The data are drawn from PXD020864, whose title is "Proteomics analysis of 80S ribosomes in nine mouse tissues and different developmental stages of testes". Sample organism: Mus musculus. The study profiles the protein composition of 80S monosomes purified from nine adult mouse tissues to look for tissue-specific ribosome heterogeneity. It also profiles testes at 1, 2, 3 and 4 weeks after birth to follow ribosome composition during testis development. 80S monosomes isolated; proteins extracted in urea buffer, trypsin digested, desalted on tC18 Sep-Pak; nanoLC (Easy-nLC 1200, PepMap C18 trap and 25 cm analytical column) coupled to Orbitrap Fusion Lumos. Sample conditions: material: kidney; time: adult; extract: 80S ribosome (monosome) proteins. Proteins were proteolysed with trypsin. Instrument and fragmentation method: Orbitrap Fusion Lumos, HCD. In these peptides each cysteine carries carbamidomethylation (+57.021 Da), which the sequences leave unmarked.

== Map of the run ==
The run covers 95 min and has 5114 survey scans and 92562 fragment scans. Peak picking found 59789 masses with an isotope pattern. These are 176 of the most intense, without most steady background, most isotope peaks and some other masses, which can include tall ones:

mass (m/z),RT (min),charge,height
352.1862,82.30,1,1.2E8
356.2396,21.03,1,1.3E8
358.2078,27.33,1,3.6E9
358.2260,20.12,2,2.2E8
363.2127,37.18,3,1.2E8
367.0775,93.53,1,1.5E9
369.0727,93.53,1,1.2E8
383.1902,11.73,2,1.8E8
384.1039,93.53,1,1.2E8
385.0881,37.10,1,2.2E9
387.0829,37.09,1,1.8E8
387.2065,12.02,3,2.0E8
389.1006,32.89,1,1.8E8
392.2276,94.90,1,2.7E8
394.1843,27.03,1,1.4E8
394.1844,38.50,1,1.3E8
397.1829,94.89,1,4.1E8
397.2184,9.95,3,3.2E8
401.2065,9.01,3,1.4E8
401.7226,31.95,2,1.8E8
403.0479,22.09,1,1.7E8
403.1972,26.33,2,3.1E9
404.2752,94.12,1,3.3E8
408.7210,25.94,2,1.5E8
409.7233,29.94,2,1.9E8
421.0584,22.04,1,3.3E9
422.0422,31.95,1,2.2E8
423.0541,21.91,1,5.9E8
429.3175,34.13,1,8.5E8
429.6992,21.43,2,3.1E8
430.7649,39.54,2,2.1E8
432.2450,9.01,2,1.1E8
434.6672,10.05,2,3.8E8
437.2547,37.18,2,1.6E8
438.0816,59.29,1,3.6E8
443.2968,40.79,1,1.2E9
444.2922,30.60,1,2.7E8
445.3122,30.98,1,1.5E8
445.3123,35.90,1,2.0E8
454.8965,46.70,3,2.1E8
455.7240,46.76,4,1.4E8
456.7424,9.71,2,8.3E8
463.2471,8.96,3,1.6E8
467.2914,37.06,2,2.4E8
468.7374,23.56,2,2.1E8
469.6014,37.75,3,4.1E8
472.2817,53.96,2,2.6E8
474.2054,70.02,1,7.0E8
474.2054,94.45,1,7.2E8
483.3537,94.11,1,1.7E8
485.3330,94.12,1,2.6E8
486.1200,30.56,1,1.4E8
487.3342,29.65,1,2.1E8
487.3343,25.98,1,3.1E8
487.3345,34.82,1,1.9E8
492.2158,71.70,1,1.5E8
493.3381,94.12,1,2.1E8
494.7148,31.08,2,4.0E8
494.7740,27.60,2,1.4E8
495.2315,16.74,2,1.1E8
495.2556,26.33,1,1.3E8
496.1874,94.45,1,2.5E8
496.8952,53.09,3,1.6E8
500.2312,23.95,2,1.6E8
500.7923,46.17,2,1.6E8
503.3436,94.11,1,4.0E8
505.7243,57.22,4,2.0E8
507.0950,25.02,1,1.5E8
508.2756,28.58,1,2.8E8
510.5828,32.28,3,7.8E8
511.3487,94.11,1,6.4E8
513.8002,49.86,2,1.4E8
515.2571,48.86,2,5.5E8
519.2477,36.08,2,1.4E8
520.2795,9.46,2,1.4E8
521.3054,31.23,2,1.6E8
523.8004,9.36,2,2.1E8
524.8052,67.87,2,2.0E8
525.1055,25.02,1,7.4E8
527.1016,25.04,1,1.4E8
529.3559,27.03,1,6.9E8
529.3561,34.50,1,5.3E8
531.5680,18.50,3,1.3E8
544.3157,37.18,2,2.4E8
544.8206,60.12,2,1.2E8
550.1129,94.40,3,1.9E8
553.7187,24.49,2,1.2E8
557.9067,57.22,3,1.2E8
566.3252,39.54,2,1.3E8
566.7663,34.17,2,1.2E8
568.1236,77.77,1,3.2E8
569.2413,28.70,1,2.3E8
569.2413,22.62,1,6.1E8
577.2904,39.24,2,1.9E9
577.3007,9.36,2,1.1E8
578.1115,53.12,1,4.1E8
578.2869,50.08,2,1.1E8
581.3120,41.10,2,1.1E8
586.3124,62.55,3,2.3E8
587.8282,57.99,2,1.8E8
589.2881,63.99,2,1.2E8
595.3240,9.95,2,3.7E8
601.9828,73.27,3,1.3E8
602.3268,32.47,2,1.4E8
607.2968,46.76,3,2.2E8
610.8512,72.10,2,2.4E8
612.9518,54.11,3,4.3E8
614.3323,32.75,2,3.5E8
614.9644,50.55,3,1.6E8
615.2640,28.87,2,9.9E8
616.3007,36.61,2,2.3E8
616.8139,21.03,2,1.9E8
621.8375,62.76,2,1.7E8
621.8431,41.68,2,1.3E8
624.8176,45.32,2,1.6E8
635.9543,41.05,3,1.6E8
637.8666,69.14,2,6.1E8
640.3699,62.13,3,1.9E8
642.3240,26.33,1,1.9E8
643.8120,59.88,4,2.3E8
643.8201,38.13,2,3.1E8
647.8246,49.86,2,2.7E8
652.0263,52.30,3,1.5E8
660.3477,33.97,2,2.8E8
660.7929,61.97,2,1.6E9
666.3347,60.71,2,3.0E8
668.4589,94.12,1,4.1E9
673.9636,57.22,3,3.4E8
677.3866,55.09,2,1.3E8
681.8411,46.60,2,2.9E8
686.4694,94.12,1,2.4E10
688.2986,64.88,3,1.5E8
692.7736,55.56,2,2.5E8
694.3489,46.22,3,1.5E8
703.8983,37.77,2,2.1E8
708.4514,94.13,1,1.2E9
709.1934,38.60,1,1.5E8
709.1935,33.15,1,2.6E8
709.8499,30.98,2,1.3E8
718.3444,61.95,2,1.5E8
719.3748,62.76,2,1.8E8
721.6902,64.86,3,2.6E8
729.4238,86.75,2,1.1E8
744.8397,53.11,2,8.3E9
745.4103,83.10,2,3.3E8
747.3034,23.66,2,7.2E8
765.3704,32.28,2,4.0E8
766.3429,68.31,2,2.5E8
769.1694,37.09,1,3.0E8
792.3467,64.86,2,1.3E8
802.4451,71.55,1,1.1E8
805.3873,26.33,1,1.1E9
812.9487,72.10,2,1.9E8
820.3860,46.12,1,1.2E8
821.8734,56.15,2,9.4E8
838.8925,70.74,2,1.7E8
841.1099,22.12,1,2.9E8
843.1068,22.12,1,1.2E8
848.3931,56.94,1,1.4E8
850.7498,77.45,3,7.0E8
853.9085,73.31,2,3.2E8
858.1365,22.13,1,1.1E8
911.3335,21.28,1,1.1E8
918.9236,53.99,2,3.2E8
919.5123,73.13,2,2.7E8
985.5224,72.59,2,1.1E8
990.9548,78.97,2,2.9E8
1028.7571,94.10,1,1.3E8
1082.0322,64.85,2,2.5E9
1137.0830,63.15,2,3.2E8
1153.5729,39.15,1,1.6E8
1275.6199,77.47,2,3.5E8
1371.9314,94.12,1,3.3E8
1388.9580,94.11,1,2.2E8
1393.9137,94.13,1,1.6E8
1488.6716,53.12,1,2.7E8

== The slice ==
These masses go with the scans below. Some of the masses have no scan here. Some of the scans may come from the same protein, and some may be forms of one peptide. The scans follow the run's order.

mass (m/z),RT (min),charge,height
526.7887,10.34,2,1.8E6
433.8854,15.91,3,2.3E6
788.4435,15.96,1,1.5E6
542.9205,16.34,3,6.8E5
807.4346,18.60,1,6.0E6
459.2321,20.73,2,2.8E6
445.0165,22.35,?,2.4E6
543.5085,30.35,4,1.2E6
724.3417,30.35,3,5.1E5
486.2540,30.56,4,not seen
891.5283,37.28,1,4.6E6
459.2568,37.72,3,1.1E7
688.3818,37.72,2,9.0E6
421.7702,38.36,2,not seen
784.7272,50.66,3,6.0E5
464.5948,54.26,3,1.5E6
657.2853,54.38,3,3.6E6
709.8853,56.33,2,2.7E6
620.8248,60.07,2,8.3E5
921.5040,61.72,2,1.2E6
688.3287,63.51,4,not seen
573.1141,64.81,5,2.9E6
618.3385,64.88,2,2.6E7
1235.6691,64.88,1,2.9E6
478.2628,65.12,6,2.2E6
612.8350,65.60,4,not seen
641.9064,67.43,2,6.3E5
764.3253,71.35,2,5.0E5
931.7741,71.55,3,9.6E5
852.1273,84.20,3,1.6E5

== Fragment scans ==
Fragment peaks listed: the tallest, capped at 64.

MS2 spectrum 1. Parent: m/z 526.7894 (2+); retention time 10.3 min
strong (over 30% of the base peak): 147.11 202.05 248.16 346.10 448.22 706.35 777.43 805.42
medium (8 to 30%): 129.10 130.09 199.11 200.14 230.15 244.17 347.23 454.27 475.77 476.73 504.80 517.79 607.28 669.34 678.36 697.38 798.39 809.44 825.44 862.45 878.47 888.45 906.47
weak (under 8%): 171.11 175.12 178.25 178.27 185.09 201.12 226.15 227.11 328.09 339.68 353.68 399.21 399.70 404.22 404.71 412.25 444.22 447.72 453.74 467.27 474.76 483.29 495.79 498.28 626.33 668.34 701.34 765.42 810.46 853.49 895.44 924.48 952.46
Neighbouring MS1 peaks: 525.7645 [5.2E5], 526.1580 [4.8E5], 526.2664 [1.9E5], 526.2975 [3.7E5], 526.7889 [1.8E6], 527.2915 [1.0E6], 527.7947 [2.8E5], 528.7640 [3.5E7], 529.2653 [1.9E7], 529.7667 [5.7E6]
Identified fragments:
  129.10 y1-18
  130.09 y1-17
  147.11 y1
  201.12 int VT
  227.11 b2-17
  230.15 y2-18
  248.16 y2
  347.23 y3
  353.68 b6^2
  444.22 b4
  453.74 b8^2
  474.76 y8-17^2
  517.79 prec-18^2
  607.28 b5
  678.36 a6
  706.35 b6
  777.43 a7
  805.42 b7
  809.44 y7
  878.47 a8
  888.45 b8-18
  906.47 b8
Peptide call: SRAEYVVTK
ID confidence: near certain, 99%
Next best: none close
Another precursor seems to contribute: NLQAQVSHR, charge 2, m/z 526.78; its peaks: y1 175.12, y3 399.21, y4 498.28, y5 626.33, y6 697.38, y7 825.44

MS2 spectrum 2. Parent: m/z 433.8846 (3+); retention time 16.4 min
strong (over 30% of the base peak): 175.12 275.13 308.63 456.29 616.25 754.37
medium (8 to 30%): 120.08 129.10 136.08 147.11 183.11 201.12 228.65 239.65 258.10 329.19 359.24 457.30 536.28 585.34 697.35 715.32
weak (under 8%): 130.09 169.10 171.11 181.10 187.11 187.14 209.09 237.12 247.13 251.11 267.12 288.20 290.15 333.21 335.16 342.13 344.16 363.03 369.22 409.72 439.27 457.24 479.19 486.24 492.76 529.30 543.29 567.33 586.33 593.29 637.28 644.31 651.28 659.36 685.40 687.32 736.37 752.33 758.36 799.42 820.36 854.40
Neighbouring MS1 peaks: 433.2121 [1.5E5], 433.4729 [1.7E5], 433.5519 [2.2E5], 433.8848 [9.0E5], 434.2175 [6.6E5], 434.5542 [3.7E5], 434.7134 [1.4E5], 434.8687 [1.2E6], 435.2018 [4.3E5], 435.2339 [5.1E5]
Identified fragments:
  169.10 int PA
  175.12 y1
  228.65 y4^2
  247.13 a2
  251.11 b4^2
  275.13 b2
  288.20 y2
  308.63 b5^2
  342.13 int PED
  359.24 y3
  439.27 y4-17
  456.29 y4
  479.19 int HPED
  585.34 y5
  616.25 b5
  687.32 a6
  715.32 b6
  799.42 y7
Peptide call: HHPEDVEPALR
ID confidence: near certain, 99%
Next best: none close

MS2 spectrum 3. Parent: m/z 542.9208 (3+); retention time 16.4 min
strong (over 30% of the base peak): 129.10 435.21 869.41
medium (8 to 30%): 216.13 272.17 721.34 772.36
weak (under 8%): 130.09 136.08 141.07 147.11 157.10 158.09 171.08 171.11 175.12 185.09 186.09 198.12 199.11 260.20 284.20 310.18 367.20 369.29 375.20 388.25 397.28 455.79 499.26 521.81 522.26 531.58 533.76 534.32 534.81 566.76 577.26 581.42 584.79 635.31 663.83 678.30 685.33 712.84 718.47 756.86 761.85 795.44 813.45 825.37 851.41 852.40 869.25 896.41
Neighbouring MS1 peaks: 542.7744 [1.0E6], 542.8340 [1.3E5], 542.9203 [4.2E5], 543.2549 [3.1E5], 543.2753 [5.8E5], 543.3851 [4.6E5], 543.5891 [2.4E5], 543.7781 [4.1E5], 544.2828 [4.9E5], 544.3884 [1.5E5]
Identified fragments:
  129.10 y1-18
  130.09 y1-17
  136.08 immonium Y
  147.11 y1
  158.09 a2
  186.09 b2
  310.18 y2
  584.79 y9^2
  635.31 y5
  663.83 y11^2
  721.34 y12^2
  756.86 y13^2
Peptide call: NADGTVRYDSTHYK
ID confidence: very likely, 90%
Next best: none close
Another precursor seems to contribute: SKPSYFAER, charge 2, m/z 542.77; its peaks: y1 175.12, b2 216.13, y3 375.20, y4 522.26, y5 685.33, y6 772.36, y7 869.41

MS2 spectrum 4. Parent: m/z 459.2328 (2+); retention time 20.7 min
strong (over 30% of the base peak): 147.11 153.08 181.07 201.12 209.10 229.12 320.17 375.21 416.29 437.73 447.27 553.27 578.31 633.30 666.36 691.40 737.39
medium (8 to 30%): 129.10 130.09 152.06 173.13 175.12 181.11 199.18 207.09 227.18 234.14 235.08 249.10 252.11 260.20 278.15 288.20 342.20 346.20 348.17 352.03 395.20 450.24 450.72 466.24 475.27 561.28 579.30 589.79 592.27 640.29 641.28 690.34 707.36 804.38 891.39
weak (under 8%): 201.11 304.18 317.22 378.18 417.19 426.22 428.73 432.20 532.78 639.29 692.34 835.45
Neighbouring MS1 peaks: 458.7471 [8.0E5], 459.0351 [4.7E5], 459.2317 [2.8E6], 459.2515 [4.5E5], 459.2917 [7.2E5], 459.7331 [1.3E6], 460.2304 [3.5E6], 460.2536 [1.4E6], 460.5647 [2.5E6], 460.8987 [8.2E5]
Identified fragments:
  153.08 a1
  175.12 y1
  181.07 b1
  252.11 b2
  320.17 y2-18
  378.18 y3-17
  395.20 y3
  450.72 prec-17^2
  466.24 y4
  553.27 y5
  666.36 y6
  737.39 y7
Peptide call: [Carbamyl]-HALSAGYR
ID confidence: very likely, 85%
Next best: none close

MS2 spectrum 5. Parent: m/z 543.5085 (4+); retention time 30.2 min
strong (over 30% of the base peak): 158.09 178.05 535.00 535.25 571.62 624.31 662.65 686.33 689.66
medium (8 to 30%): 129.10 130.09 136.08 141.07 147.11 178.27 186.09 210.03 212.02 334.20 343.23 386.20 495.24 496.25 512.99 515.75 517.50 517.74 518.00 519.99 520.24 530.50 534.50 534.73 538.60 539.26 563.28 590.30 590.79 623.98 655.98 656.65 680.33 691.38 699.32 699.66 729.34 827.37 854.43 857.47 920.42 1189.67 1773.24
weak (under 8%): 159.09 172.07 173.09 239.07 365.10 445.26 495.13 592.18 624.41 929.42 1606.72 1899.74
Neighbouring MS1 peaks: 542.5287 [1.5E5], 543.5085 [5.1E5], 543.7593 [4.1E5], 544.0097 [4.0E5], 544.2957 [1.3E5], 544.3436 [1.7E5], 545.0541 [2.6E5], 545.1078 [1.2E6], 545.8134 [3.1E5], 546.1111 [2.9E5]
Relative to scan 3, the neutral mass is about 544.26 Da heavier. Recurring here: that scan's b2 and y1. Shifted by that mass: that scan's y2 to 854.43 (y6 here).
Identified fragments:
  129.10 y1-18
  130.09 y1-17
  136.08 immonium Y
  147.11 y1
  158.09 a2
  159.09 immonium W
  186.09 b2
  496.25 y7^2
  538.60 y12^3
  539.26 prec-17^4
  563.28 y4
  571.62 y13^3
  590.30 y9^2
  624.31 y15^3
  662.65 y16^3
  686.33 y17^3
  691.38 y5
  729.34 y11^2
  854.43 y6
Peptide call: NADGTVRYDSTHYKETWK
ID confidence: near certain, 99%
Next best: none close

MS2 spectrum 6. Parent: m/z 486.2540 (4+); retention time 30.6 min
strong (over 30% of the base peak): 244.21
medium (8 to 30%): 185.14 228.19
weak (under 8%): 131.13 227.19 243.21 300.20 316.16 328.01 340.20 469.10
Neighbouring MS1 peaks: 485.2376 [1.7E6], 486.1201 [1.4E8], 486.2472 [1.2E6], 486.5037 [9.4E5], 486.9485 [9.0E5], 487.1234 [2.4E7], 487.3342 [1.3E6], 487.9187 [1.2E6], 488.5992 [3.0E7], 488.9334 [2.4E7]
Identified fragments: no ion series assigned
Peptide call: LWNTKHHPEDVEPALR
ID confidence: toss-up, 60%
Next best: none close

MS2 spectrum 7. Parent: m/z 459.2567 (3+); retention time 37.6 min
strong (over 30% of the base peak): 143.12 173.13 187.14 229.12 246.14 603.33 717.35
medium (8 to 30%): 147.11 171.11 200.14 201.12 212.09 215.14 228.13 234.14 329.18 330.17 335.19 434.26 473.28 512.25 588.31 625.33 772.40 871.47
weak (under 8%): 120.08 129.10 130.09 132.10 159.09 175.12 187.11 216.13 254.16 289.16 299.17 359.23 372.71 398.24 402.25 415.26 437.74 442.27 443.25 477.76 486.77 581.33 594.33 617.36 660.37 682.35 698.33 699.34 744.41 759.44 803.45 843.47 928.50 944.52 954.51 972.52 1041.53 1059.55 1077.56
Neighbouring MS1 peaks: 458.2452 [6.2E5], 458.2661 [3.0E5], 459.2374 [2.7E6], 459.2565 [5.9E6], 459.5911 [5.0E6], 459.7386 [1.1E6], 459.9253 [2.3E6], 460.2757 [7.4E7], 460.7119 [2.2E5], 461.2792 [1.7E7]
Identified fragments:
  120.08 immonium F
  129.10 y1-18
  130.09 y1-17
  143.12 a2
  147.11 y1
  171.11 b2
  216.13 y2-18
  234.14 y2
  335.19 y3
  434.26 y4
  512.25 int PREE
  581.33 y5
  594.33 y10-18^2
  603.33 y10^2
  625.33 int PREEL
  682.35 b6
  772.40 int PREELF
Peptide call: AVPREELFVTSK
ID confidence: near certain, 99%
Next best: none close

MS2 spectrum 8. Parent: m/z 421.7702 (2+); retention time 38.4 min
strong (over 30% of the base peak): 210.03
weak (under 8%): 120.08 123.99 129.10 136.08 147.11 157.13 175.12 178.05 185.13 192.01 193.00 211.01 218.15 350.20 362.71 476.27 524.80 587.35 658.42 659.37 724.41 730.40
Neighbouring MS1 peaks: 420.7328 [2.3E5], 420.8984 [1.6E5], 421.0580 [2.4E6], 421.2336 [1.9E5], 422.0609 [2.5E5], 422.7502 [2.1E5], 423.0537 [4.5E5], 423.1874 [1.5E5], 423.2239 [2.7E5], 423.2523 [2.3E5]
Identified fragments:
  129.10 y1-18
  147.11 y1
  157.13 a2
  185.13 b2
  218.15 y2
  658.42 y6
Peptide call: ALEVLVAK
ID confidence: very likely, 90%
Next best: none close

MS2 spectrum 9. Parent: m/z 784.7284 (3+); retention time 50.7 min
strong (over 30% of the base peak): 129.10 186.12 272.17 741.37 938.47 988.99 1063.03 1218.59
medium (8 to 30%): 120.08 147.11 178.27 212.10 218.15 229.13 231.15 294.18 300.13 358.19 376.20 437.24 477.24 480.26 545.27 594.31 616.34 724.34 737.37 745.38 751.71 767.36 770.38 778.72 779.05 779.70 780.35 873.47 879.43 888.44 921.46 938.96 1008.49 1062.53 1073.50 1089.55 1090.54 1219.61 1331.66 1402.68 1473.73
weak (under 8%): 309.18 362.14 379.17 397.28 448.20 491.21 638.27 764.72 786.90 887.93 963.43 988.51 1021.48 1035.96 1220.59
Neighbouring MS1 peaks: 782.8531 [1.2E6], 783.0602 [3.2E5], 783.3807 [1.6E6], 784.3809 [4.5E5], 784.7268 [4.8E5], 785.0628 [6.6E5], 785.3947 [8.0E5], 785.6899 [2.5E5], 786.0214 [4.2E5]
Identified fragments:
  120.08 immonium F
  129.10 y1-18
  147.11 y1
  212.10 b2-17
  218.15 y2
  229.13 b2
  358.19 b3-18
  376.20 b3
  437.24 y8^2
  477.24 b4
  545.27 y10^2
  616.34 y6
  737.37 y14^2
  745.38 y7
  778.72 prec-18^3
  779.05 prec-17^3
  780.35 b7
  786.90 y15^2
  873.47 y8
  879.43 b8
  887.93 y17^2
  938.47 y18^2
  988.51 y9
  988.99 y19^2
  1021.48 b10
  1062.53 y20^2
  1063.03 y20^2 iso1
  1089.55 y10
  1218.59 y11
  1331.66 y12
  1473.73 y14
Peptide call: [Carbamyl]-GKFTTSDVAAIETDKEGVQNAK
ID confidence: likely, 75%
Next best: GK[Carbamyl]FTTSDVAAIETDKEGVQNAK (long shot, 10%)
The doubt is over which residue is modified.

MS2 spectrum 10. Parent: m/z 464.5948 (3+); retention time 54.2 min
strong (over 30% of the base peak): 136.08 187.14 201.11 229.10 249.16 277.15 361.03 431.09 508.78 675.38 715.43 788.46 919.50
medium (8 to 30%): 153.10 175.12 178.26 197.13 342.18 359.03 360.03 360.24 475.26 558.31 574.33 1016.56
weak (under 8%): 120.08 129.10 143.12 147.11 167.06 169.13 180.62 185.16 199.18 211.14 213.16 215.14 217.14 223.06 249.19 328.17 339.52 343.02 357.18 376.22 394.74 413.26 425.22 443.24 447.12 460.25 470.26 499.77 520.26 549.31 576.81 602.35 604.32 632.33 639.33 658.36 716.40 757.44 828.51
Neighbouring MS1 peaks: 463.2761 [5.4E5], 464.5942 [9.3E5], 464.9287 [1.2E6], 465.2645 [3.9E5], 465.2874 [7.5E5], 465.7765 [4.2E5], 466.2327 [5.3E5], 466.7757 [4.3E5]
Identified fragments:
  136.08 immonium Y
  169.13 int VP-28
  175.12 y1
  180.62 y3^2
  185.16 int IV-28
  187.14 int IT-28
  197.13 int VP
  201.11 int PM-28
  213.16 int IV
  215.14 int IT
  229.10 int PM
  249.16 a2
  277.15 b2
  328.17 int VPM
  339.52 y9^3
  342.18 int PMI
  360.24 y3
  376.22 b3
  394.74 y7^2
  443.24 int PMIT
  460.25 y8^2
  475.26 y4
  499.77 y9-18^2
  508.78 y9^2
  549.31 y10-18^2
  558.31 y10^2
  574.33 y5
  675.38 y6
  788.46 y7
  919.50 y8
  1016.56 y9
Peptide call: YIVPMITVDGKR
ID confidence: near certain, 99%
Next best: none close

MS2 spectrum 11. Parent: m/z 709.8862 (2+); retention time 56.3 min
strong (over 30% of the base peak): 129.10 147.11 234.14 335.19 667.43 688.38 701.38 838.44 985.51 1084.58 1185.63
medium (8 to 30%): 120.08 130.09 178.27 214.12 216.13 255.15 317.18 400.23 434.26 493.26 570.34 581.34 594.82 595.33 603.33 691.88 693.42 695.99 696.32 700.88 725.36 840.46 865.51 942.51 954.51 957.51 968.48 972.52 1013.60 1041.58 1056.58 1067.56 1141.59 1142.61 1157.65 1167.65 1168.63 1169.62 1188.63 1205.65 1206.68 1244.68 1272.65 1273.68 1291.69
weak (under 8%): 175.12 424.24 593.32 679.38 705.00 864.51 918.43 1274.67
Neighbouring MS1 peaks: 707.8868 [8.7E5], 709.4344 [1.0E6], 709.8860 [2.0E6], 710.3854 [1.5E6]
Compared with scan 7, the neutral mass is about 43.01 Da heavier. Shared peaks include scan 7's y1, y2, y3, y4 and y10^2. Shifted by that mass: that scan's b2 to 214.12, b6 to 725.36.
Identified fragments:
  120.08 immonium F
  129.10 y1-18
  130.09 y1-17
  147.11 y1
  214.12 b2
  216.13 y2-18
  234.14 y2
  317.18 y3-18
  335.19 y3
  434.26 y4
  493.26 b8^2
  593.32 b10^2
  603.33 y10^2
  700.88 prec-18^2
  701.38 prec-17^2
  725.36 b6
  838.44 b7
  957.51 a8
  968.48 b8-17
  985.51 b8
  1056.58 a9
  1067.56 b9-17
  1084.58 b9
  1185.63 b10
  1188.63 y10-17
  1205.65 y10
Peptide call: [Carbamyl]-AVPREELFVTSK
ID confidence: likely, 75%
Next best: none close

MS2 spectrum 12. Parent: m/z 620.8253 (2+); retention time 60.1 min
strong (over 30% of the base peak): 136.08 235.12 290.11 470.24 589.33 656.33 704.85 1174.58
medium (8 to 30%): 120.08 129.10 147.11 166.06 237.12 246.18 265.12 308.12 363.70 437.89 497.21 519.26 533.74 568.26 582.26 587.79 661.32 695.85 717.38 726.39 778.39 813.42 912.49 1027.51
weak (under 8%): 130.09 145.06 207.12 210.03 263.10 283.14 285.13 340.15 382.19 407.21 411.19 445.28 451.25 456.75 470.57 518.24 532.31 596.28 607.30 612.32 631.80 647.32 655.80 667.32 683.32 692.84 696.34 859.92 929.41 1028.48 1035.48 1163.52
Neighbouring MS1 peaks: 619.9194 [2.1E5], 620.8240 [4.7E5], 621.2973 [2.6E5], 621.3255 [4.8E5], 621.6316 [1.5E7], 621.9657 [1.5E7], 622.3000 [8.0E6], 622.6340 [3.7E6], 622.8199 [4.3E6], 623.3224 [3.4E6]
Identified fragments:
  340.15 b3
  411.19 b4
  451.25 y7^2
  612.32 prec-17^2
  717.38 y5
  813.42 y6-17
Peptide call: [Gln->pyro-Glu]-QLDALNKNWR
ID confidence: very likely, 90%
Next best: none close

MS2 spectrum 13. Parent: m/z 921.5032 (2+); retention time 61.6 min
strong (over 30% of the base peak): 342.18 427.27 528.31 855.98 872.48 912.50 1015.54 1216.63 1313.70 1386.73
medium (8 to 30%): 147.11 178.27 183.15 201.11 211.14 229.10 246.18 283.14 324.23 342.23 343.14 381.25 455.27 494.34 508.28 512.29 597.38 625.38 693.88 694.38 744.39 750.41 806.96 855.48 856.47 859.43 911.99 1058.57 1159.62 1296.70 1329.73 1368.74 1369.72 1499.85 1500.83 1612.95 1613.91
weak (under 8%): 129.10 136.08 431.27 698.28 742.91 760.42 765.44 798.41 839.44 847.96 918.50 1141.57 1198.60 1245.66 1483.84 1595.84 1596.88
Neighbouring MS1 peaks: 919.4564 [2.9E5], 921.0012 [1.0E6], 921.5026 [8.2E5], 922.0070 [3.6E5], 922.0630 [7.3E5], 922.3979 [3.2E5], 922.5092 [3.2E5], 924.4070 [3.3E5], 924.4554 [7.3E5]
Identified fragments:
  129.10 y1-18
  147.11 y1
  183.15 int PL-28
  201.11 a2
  211.14 int PL
  229.10 b2
  246.18 y2
  283.14 int PGQ
  324.23 int PLI
  342.18 b3
  381.25 int PLIG
  427.27 a4
  431.27 y4
  455.27 b4
  494.34 int PLIGL
  512.29 b5
  528.31 y5
  597.38 a6
  625.38 b6
  693.88 y13^2
  694.38 y13^2 iso1
  744.39 y7
  750.41 y14^2
  765.44 b8-18
  798.41 b15^2
  806.96 y15^2
  839.44 b16-17^2
  847.96 b16^2
  855.48 y16^2
  855.98 y16^2 iso1
  872.48 y8
  911.99 prec-18^2
  912.50 prec-17^2
  1058.57 y9
  1159.62 y10
  1198.60 y11-18
  1216.63 y11
  1313.70 b12
  1329.73 y12
  1368.74 y13-18
  1369.72 y13-17
  1386.73 y13
  1499.85 y14
  1595.84 b15
Peptide call: MPLIGLGTWKSEPGQVK isolated at M+1
ID confidence: near certain, 99%
Next best: none close

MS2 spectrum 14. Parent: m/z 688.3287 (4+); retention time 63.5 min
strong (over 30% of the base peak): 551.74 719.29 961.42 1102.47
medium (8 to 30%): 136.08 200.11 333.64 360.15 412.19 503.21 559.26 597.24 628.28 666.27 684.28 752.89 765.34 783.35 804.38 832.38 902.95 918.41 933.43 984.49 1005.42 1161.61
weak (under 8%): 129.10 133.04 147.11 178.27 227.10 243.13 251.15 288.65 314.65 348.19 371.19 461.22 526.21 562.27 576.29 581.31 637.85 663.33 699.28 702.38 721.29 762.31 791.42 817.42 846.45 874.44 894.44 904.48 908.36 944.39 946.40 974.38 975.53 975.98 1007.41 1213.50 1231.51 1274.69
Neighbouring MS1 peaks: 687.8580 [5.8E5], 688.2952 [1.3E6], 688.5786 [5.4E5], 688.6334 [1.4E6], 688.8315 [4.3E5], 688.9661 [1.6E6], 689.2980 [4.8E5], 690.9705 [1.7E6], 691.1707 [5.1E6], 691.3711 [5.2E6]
Identified fragments:
  129.10 y1-18
  133.04 immonium C(cam)
  136.08 immonium Y
  147.11 y1
  251.15 b2
  333.64 b6-18^2
  348.19 y4
  526.21 b4
  581.31 y12^2
  597.24 b5
  637.85 y13^2
  663.33 y7
  666.27 b6-18
  684.28 b6
  702.38 y14^2
  752.89 y15^2
  765.34 b7-18
  783.35 b7
  791.42 y8
  817.42 y16^2
  874.44 y17^2
  894.44 y18-17^2
  902.95 y18^2
  918.41 a8
  946.40 b8
  975.53 y10
  975.98 y19-17^2
  984.49 y19^2
  1161.61 y12
  1274.69 y13
Peptide call: HIDCASVYGNETEIGEALKESVGSGK
ID confidence: near certain, 99%
Next best: none close

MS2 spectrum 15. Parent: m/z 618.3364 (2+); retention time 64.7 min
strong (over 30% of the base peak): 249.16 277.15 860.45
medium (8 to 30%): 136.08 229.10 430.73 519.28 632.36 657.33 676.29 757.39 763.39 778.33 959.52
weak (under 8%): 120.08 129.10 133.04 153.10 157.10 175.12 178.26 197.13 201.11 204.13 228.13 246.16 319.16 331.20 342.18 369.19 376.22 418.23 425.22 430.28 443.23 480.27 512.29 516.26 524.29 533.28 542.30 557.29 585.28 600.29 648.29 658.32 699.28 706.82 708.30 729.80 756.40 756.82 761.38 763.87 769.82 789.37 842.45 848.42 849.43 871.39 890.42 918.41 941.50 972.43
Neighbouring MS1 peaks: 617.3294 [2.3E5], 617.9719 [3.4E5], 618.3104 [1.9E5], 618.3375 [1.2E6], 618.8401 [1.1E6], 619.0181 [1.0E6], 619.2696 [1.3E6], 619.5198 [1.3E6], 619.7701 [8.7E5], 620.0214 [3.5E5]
Against scan 10, this peptide measures about 156.10 Da lighter. Shared peaks include that scan's b2 and b3. Moved by the same mass: that scan's y3 to 204.13 (y2 here), y4 to 319.16 (y3 here), y5 to 418.23 (y4 here), y6 to 519.28 (y5 here), y7 to 632.36 (y6 here).
Identified fragments:
  129.10 y1-18
  136.08 immonium Y
  197.13 int VP
  201.11 int PM-28
  204.13 y2
  229.10 int PM
  249.16 a2
  277.15 b2
  319.16 y3
  342.18 int PMI
  376.22 b3
  418.23 y4
  430.73 y8^2
  443.23 int PMIT
  480.27 y9^2
  519.28 y5
  542.30 int PMITV
  632.36 y6
  657.33 int PMITVD
  842.45 y8-18
  860.45 y8
  941.50 y9-18
  959.52 y9
Peptide call: YIVPMITVDGK
ID confidence: near certain, 99%
Next best: none close

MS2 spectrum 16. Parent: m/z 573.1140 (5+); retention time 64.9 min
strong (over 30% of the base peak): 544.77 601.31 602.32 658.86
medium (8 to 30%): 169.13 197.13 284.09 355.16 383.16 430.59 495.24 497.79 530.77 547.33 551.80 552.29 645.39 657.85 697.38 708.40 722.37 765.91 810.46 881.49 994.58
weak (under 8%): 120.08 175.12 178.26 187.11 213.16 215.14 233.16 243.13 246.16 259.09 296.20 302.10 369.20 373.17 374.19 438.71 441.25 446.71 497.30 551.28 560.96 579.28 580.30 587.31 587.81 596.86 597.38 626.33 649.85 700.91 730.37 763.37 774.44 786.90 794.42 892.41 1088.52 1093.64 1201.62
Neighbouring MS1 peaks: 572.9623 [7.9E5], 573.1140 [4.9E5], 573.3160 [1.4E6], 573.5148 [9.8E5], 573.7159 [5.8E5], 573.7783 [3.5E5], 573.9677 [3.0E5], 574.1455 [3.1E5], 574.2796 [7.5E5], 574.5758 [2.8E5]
Identified fragments:
  169.13 int PV-28
  175.12 y1
  197.13 int PV
  213.16 int VL
  215.14 int LE-28
  243.13 int LE
  259.09 int EE
  296.20 int PVV
  369.20 y3
  373.17 b6-18^2
  430.59 y12^3
  441.25 y8^2
  446.71 b7^2
  495.24 b8^2
  497.30 y4
  497.79 y9^2
  544.77 b9^2
  547.33 y10^2
  551.28 b4
  596.86 y11^2
  601.31 b10^2
  626.33 y5
  645.39 y12^2
  657.85 b11^2
  697.38 y6
  700.91 y13-18^2
  722.37 b12^2
  763.37 b6
  765.91 y14-17^2
  774.44 y14^2
  786.90 b13^2
  810.46 y7
  881.49 y8
  892.41 b7
  994.58 y9
  1088.52 b9
  1093.64 y10
  1201.62 b10
Peptide call: AWRHPDEPVLLEEPVVLALAEKHGR
ID confidence: near certain, 99%
Next best: none close

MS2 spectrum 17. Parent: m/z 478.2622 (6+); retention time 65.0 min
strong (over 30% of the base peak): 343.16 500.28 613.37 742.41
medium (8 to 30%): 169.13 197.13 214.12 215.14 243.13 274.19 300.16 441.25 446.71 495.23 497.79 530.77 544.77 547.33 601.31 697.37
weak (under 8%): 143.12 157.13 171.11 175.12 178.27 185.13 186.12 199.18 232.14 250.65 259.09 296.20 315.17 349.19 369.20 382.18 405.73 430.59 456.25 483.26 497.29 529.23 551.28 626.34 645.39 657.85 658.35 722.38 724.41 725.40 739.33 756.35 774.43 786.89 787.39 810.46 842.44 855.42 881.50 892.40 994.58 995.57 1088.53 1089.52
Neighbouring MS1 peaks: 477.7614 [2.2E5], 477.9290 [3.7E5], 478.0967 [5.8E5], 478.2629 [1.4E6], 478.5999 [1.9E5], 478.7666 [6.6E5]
Identified fragments:
  175.12 y1
  232.14 y2
  296.20 int PVV
  349.19 y6^2
  369.20 y3
  382.18 b6^2
  405.73 y7^2
  430.59 y12^3
  441.25 y8^2
  446.71 b7^2
  495.23 b8^2
  497.29 y4
  497.79 y9^2
  544.77 b9^2
  547.33 y10^2
  551.28 b4
  601.31 b10^2
  626.34 y5
  645.39 y12^2
  657.85 b11^2
  658.35 b11^2 iso1
  697.37 y6
  722.38 b12^2
  774.43 y14^2
  786.89 b13^2
  787.39 b13^2 iso1
  810.46 y7
  881.50 y8
  892.40 b7
  994.58 y9
  1088.53 b9
Peptide call: AWRHPDEPVLLEEPVVLALAEKHGR isolated at M+3
ID confidence: near certain, 99%
Next best: none close

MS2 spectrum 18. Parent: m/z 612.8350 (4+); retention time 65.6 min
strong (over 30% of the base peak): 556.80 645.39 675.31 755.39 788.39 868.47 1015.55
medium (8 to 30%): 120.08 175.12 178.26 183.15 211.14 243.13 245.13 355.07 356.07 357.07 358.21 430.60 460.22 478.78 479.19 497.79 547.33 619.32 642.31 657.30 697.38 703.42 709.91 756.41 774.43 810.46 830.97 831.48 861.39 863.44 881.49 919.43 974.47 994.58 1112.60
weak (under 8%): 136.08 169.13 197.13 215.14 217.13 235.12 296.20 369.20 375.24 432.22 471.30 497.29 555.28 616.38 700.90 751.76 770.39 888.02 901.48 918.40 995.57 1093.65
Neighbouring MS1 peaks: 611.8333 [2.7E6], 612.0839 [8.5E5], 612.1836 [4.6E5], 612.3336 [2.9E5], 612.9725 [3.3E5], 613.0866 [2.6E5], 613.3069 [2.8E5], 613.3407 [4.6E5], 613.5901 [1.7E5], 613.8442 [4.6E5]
Relative to scan 16, this peptide measures about 413.22 Da lighter. Recurring here: that scan's y8, y9, y9^2, y10, y10^2, y12^2, y12^3 and y14^2. Moved by the same mass: that scan's b7 to 479.19 (b4 here), b9 to 675.31 (b6 here), b10 to 788.39 (b7 here).
Identified fragments:
  175.12 y1
  235.12 b2
  296.20 int PVV
  369.20 y3
  430.60 y12^3
  479.19 b4
  497.29 y4
  497.79 y9^2
  547.33 y10^2
  645.39 y12^2
  657.30 b6-18
  675.31 b6
  697.38 y6
  700.90 y13-18^2
  709.91 y13^2
  774.43 y14^2
  788.39 b7
  810.46 y7
  830.97 y15^2
  881.49 y8
  901.48 b8
  994.58 y9
  1093.65 y10
Peptide call: HPDEPVLLEEPVVLALAEKHGR
ID confidence: near certain, 99%
Next best: none close
Another precursor seems to contribute: IHQYFGDLCSQLLSR, charge 3, m/z 612.97; its peaks: y3 375.24, y5 616.38, b7 861.39, y7 863.44, b8 974.47

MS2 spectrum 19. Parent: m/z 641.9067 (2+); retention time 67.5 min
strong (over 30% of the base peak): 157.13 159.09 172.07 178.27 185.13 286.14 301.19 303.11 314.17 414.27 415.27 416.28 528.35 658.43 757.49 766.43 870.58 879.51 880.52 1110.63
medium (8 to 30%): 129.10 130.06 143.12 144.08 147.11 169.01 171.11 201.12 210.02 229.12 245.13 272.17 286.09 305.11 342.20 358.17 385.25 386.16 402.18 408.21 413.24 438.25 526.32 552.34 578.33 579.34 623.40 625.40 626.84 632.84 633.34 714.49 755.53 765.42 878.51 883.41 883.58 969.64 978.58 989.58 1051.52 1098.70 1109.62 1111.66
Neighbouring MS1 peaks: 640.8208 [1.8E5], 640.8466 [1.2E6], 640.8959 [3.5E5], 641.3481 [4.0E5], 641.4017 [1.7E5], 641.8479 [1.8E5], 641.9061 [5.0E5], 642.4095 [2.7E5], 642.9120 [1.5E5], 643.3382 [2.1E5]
Relative to scan 8, the neutral mass is about 440.27 Da heavier. Shared peaks include scan 8's b2 and y1. Shifted by that mass: that scan's y2 to 658.43 (y6 here), y6 to 1098.70 (y10 here).
Identified fragments:
  129.10 y1-18
  147.11 y1
  157.13 a2
  185.13 b2
  314.17 b3
  342.20 int LEV
  385.25 a4
  413.24 b4
  416.28 y4
  526.32 b5
  625.40 b6
  658.43 y6
  757.49 y7
  870.58 y8
  969.64 y9
  1098.70 y10
Peptide call: ALEVLVAK[Carbamyl]GLVK
ID confidence: very likely, 90%
Next best: none close

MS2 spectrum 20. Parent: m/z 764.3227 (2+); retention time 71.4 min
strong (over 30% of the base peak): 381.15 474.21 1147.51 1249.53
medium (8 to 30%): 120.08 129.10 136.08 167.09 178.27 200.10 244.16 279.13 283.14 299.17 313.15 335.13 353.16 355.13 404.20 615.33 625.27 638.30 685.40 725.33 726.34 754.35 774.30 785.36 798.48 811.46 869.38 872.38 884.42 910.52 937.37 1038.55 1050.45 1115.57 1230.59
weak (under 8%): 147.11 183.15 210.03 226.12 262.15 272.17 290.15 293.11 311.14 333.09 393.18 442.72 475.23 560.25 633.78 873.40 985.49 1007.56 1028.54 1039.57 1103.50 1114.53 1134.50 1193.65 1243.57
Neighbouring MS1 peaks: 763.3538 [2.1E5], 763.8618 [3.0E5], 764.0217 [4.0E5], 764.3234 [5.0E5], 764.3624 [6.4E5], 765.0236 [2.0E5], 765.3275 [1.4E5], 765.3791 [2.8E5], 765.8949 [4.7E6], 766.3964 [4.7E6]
Identified fragments: no ion series assigned
Peptide call: unassigned

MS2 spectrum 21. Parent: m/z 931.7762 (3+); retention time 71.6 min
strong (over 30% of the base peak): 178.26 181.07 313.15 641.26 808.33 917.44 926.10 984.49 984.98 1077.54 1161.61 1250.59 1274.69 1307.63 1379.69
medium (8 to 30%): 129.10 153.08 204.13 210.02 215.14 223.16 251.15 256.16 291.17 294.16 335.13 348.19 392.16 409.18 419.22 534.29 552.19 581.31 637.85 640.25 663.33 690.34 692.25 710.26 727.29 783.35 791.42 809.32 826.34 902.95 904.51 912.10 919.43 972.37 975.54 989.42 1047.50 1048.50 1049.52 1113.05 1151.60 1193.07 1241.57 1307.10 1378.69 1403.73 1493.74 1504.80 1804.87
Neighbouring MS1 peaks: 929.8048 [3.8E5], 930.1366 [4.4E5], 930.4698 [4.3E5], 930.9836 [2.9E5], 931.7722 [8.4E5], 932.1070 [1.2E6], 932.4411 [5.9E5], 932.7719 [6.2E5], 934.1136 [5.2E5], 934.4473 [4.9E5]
Relative to scan 14, this peptide measures about 43.02 Da heavier. Shared peaks include scan 14's y8, y10, y12, y12^2, y13, y13^2, y18^2 and y19^2. Moved by the same mass: scan 14's b5 to 640.25, b6 to 727.29, b8 to 989.42.
Identified fragments:
  129.10 y1-18
  153.08 a1
  181.07 b1
  204.13 y2
  291.17 y3
  294.16 b2
  335.13 int YGN
  348.19 y4
  409.18 b3
  534.29 y6
  581.31 y12^2
  637.85 y13^2
  640.25 b5
  663.33 y7
  727.29 b6
  791.42 y8
  808.33 b7-18
  826.34 b7
  902.95 y18^2
  904.51 y9
  926.10 prec-17^3
  975.54 y10
  984.49 y19^2
  989.42 b8
  1077.54 y21^2
  1113.05 y22^2
  1161.61 y12
  1193.07 y23^2
  1241.57 y24-18^2
  1250.59 y24^2
  1274.69 y13
  1403.73 y14
  1504.80 y15
  1804.87 y18
Peptide call: [Carbamyl]-HIDCASVYGNETEIGEALKESVGSGK
ID confidence: very likely, 85%
Next best: none close

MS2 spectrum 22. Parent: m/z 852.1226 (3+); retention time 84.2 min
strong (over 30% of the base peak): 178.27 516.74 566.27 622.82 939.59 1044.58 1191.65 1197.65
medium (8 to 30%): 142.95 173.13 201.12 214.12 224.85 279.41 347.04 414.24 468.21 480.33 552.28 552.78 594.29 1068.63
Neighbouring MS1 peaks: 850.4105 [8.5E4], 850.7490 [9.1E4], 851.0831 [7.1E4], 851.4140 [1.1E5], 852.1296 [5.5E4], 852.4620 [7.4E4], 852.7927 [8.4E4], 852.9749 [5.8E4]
Identified fragments:
  468.21 b7^2
  516.74 b8^2
  566.27 b9^2
  594.29 b4
  622.82 b10^2
  939.59 y9
  1068.63 y10
Peptide call: [Carbamyl]-AWRHPDEPVLLEEPVVLALAEK
ID confidence: long shot, 35%
Next best: none close

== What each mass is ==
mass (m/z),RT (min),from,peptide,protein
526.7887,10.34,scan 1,SRAEYVVTK,Ndufs7
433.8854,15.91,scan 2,HHPEDVEPALR,Akr1a1
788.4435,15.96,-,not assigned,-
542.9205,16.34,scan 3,NADGTVRYDSTHYK,Akr1a1
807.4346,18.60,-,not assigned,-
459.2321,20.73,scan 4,[Carbamyl]-HALSAGYR,Akr1a1
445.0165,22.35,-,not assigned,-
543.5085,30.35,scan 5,NADGTVRYDSTHYKETWK,Akr1a1
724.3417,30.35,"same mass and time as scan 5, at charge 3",NADGTVRYDSTHYKETWK,Akr1a1
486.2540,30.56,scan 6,LWNTKHHPEDVEPALR (uncertain),"Akr1a1, if the peptide is right"
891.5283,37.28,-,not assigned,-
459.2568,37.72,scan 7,AVPREELFVTSK,Akr1a1
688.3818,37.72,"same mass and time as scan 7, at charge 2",AVPREELFVTSK,Akr1a1
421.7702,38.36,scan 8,ALEVLVAK,Akr1a1
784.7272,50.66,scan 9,[Carbamyl]-GKFTTSDVAAIETDKEGVQNAK (site uncertain),Hk1
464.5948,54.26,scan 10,YIVPMITVDGKR,Akr1a1
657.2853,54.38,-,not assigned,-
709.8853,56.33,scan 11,[Carbamyl]-AVPREELFVTSK (uncertain),"Akr1a1, if the peptide is right"
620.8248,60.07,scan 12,[Gln->pyro-Glu]-QLDALNKNWR,Akr1a1
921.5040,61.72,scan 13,MPLIGLGTWKSEPGQVK isolated at M+1,Akr1a1
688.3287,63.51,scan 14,HIDCASVYGNETEIGEALKESVGSGK,Akr1a1
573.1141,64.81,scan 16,AWRHPDEPVLLEEPVVLALAEKHGR,Akr1a1
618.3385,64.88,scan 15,YIVPMITVDGK,Akr1a1
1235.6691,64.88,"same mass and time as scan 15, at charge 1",YIVPMITVDGK,Akr1a1
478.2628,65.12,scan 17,AWRHPDEPVLLEEPVVLALAEKHGR isolated at M+3,Akr1a1
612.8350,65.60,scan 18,HPDEPVLLEEPVVLALAEKHGR,Akr1a1
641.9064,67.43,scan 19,ALEVLVAK[Carbamyl]GLVK,Akr1a1
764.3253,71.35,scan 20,not assigned,-
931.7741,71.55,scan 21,[Carbamyl]-HIDCASVYGNETEIGEALKESVGSGK,Akr1a1
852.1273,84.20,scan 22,[Carbamyl]-AWRHPDEPVLLEEPVVLALAEK (only a guess),"Akr1a1, if the peptide is right"

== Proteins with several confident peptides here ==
- Scans 2, 3, 4, 5, 7, 8, 10, 12, 13, 14, 15, 16, 17, 18, 19 and 21: 14 peptides of Aldo-keto reductase family 1 member A1 (Akr1a1, Q9JII6). These scans cover residues 14-30, 35-80, 86-96, 128-157, 219-243 and 288-309 of its 325 residues. Scans 6, 11 and 22 may belong here too.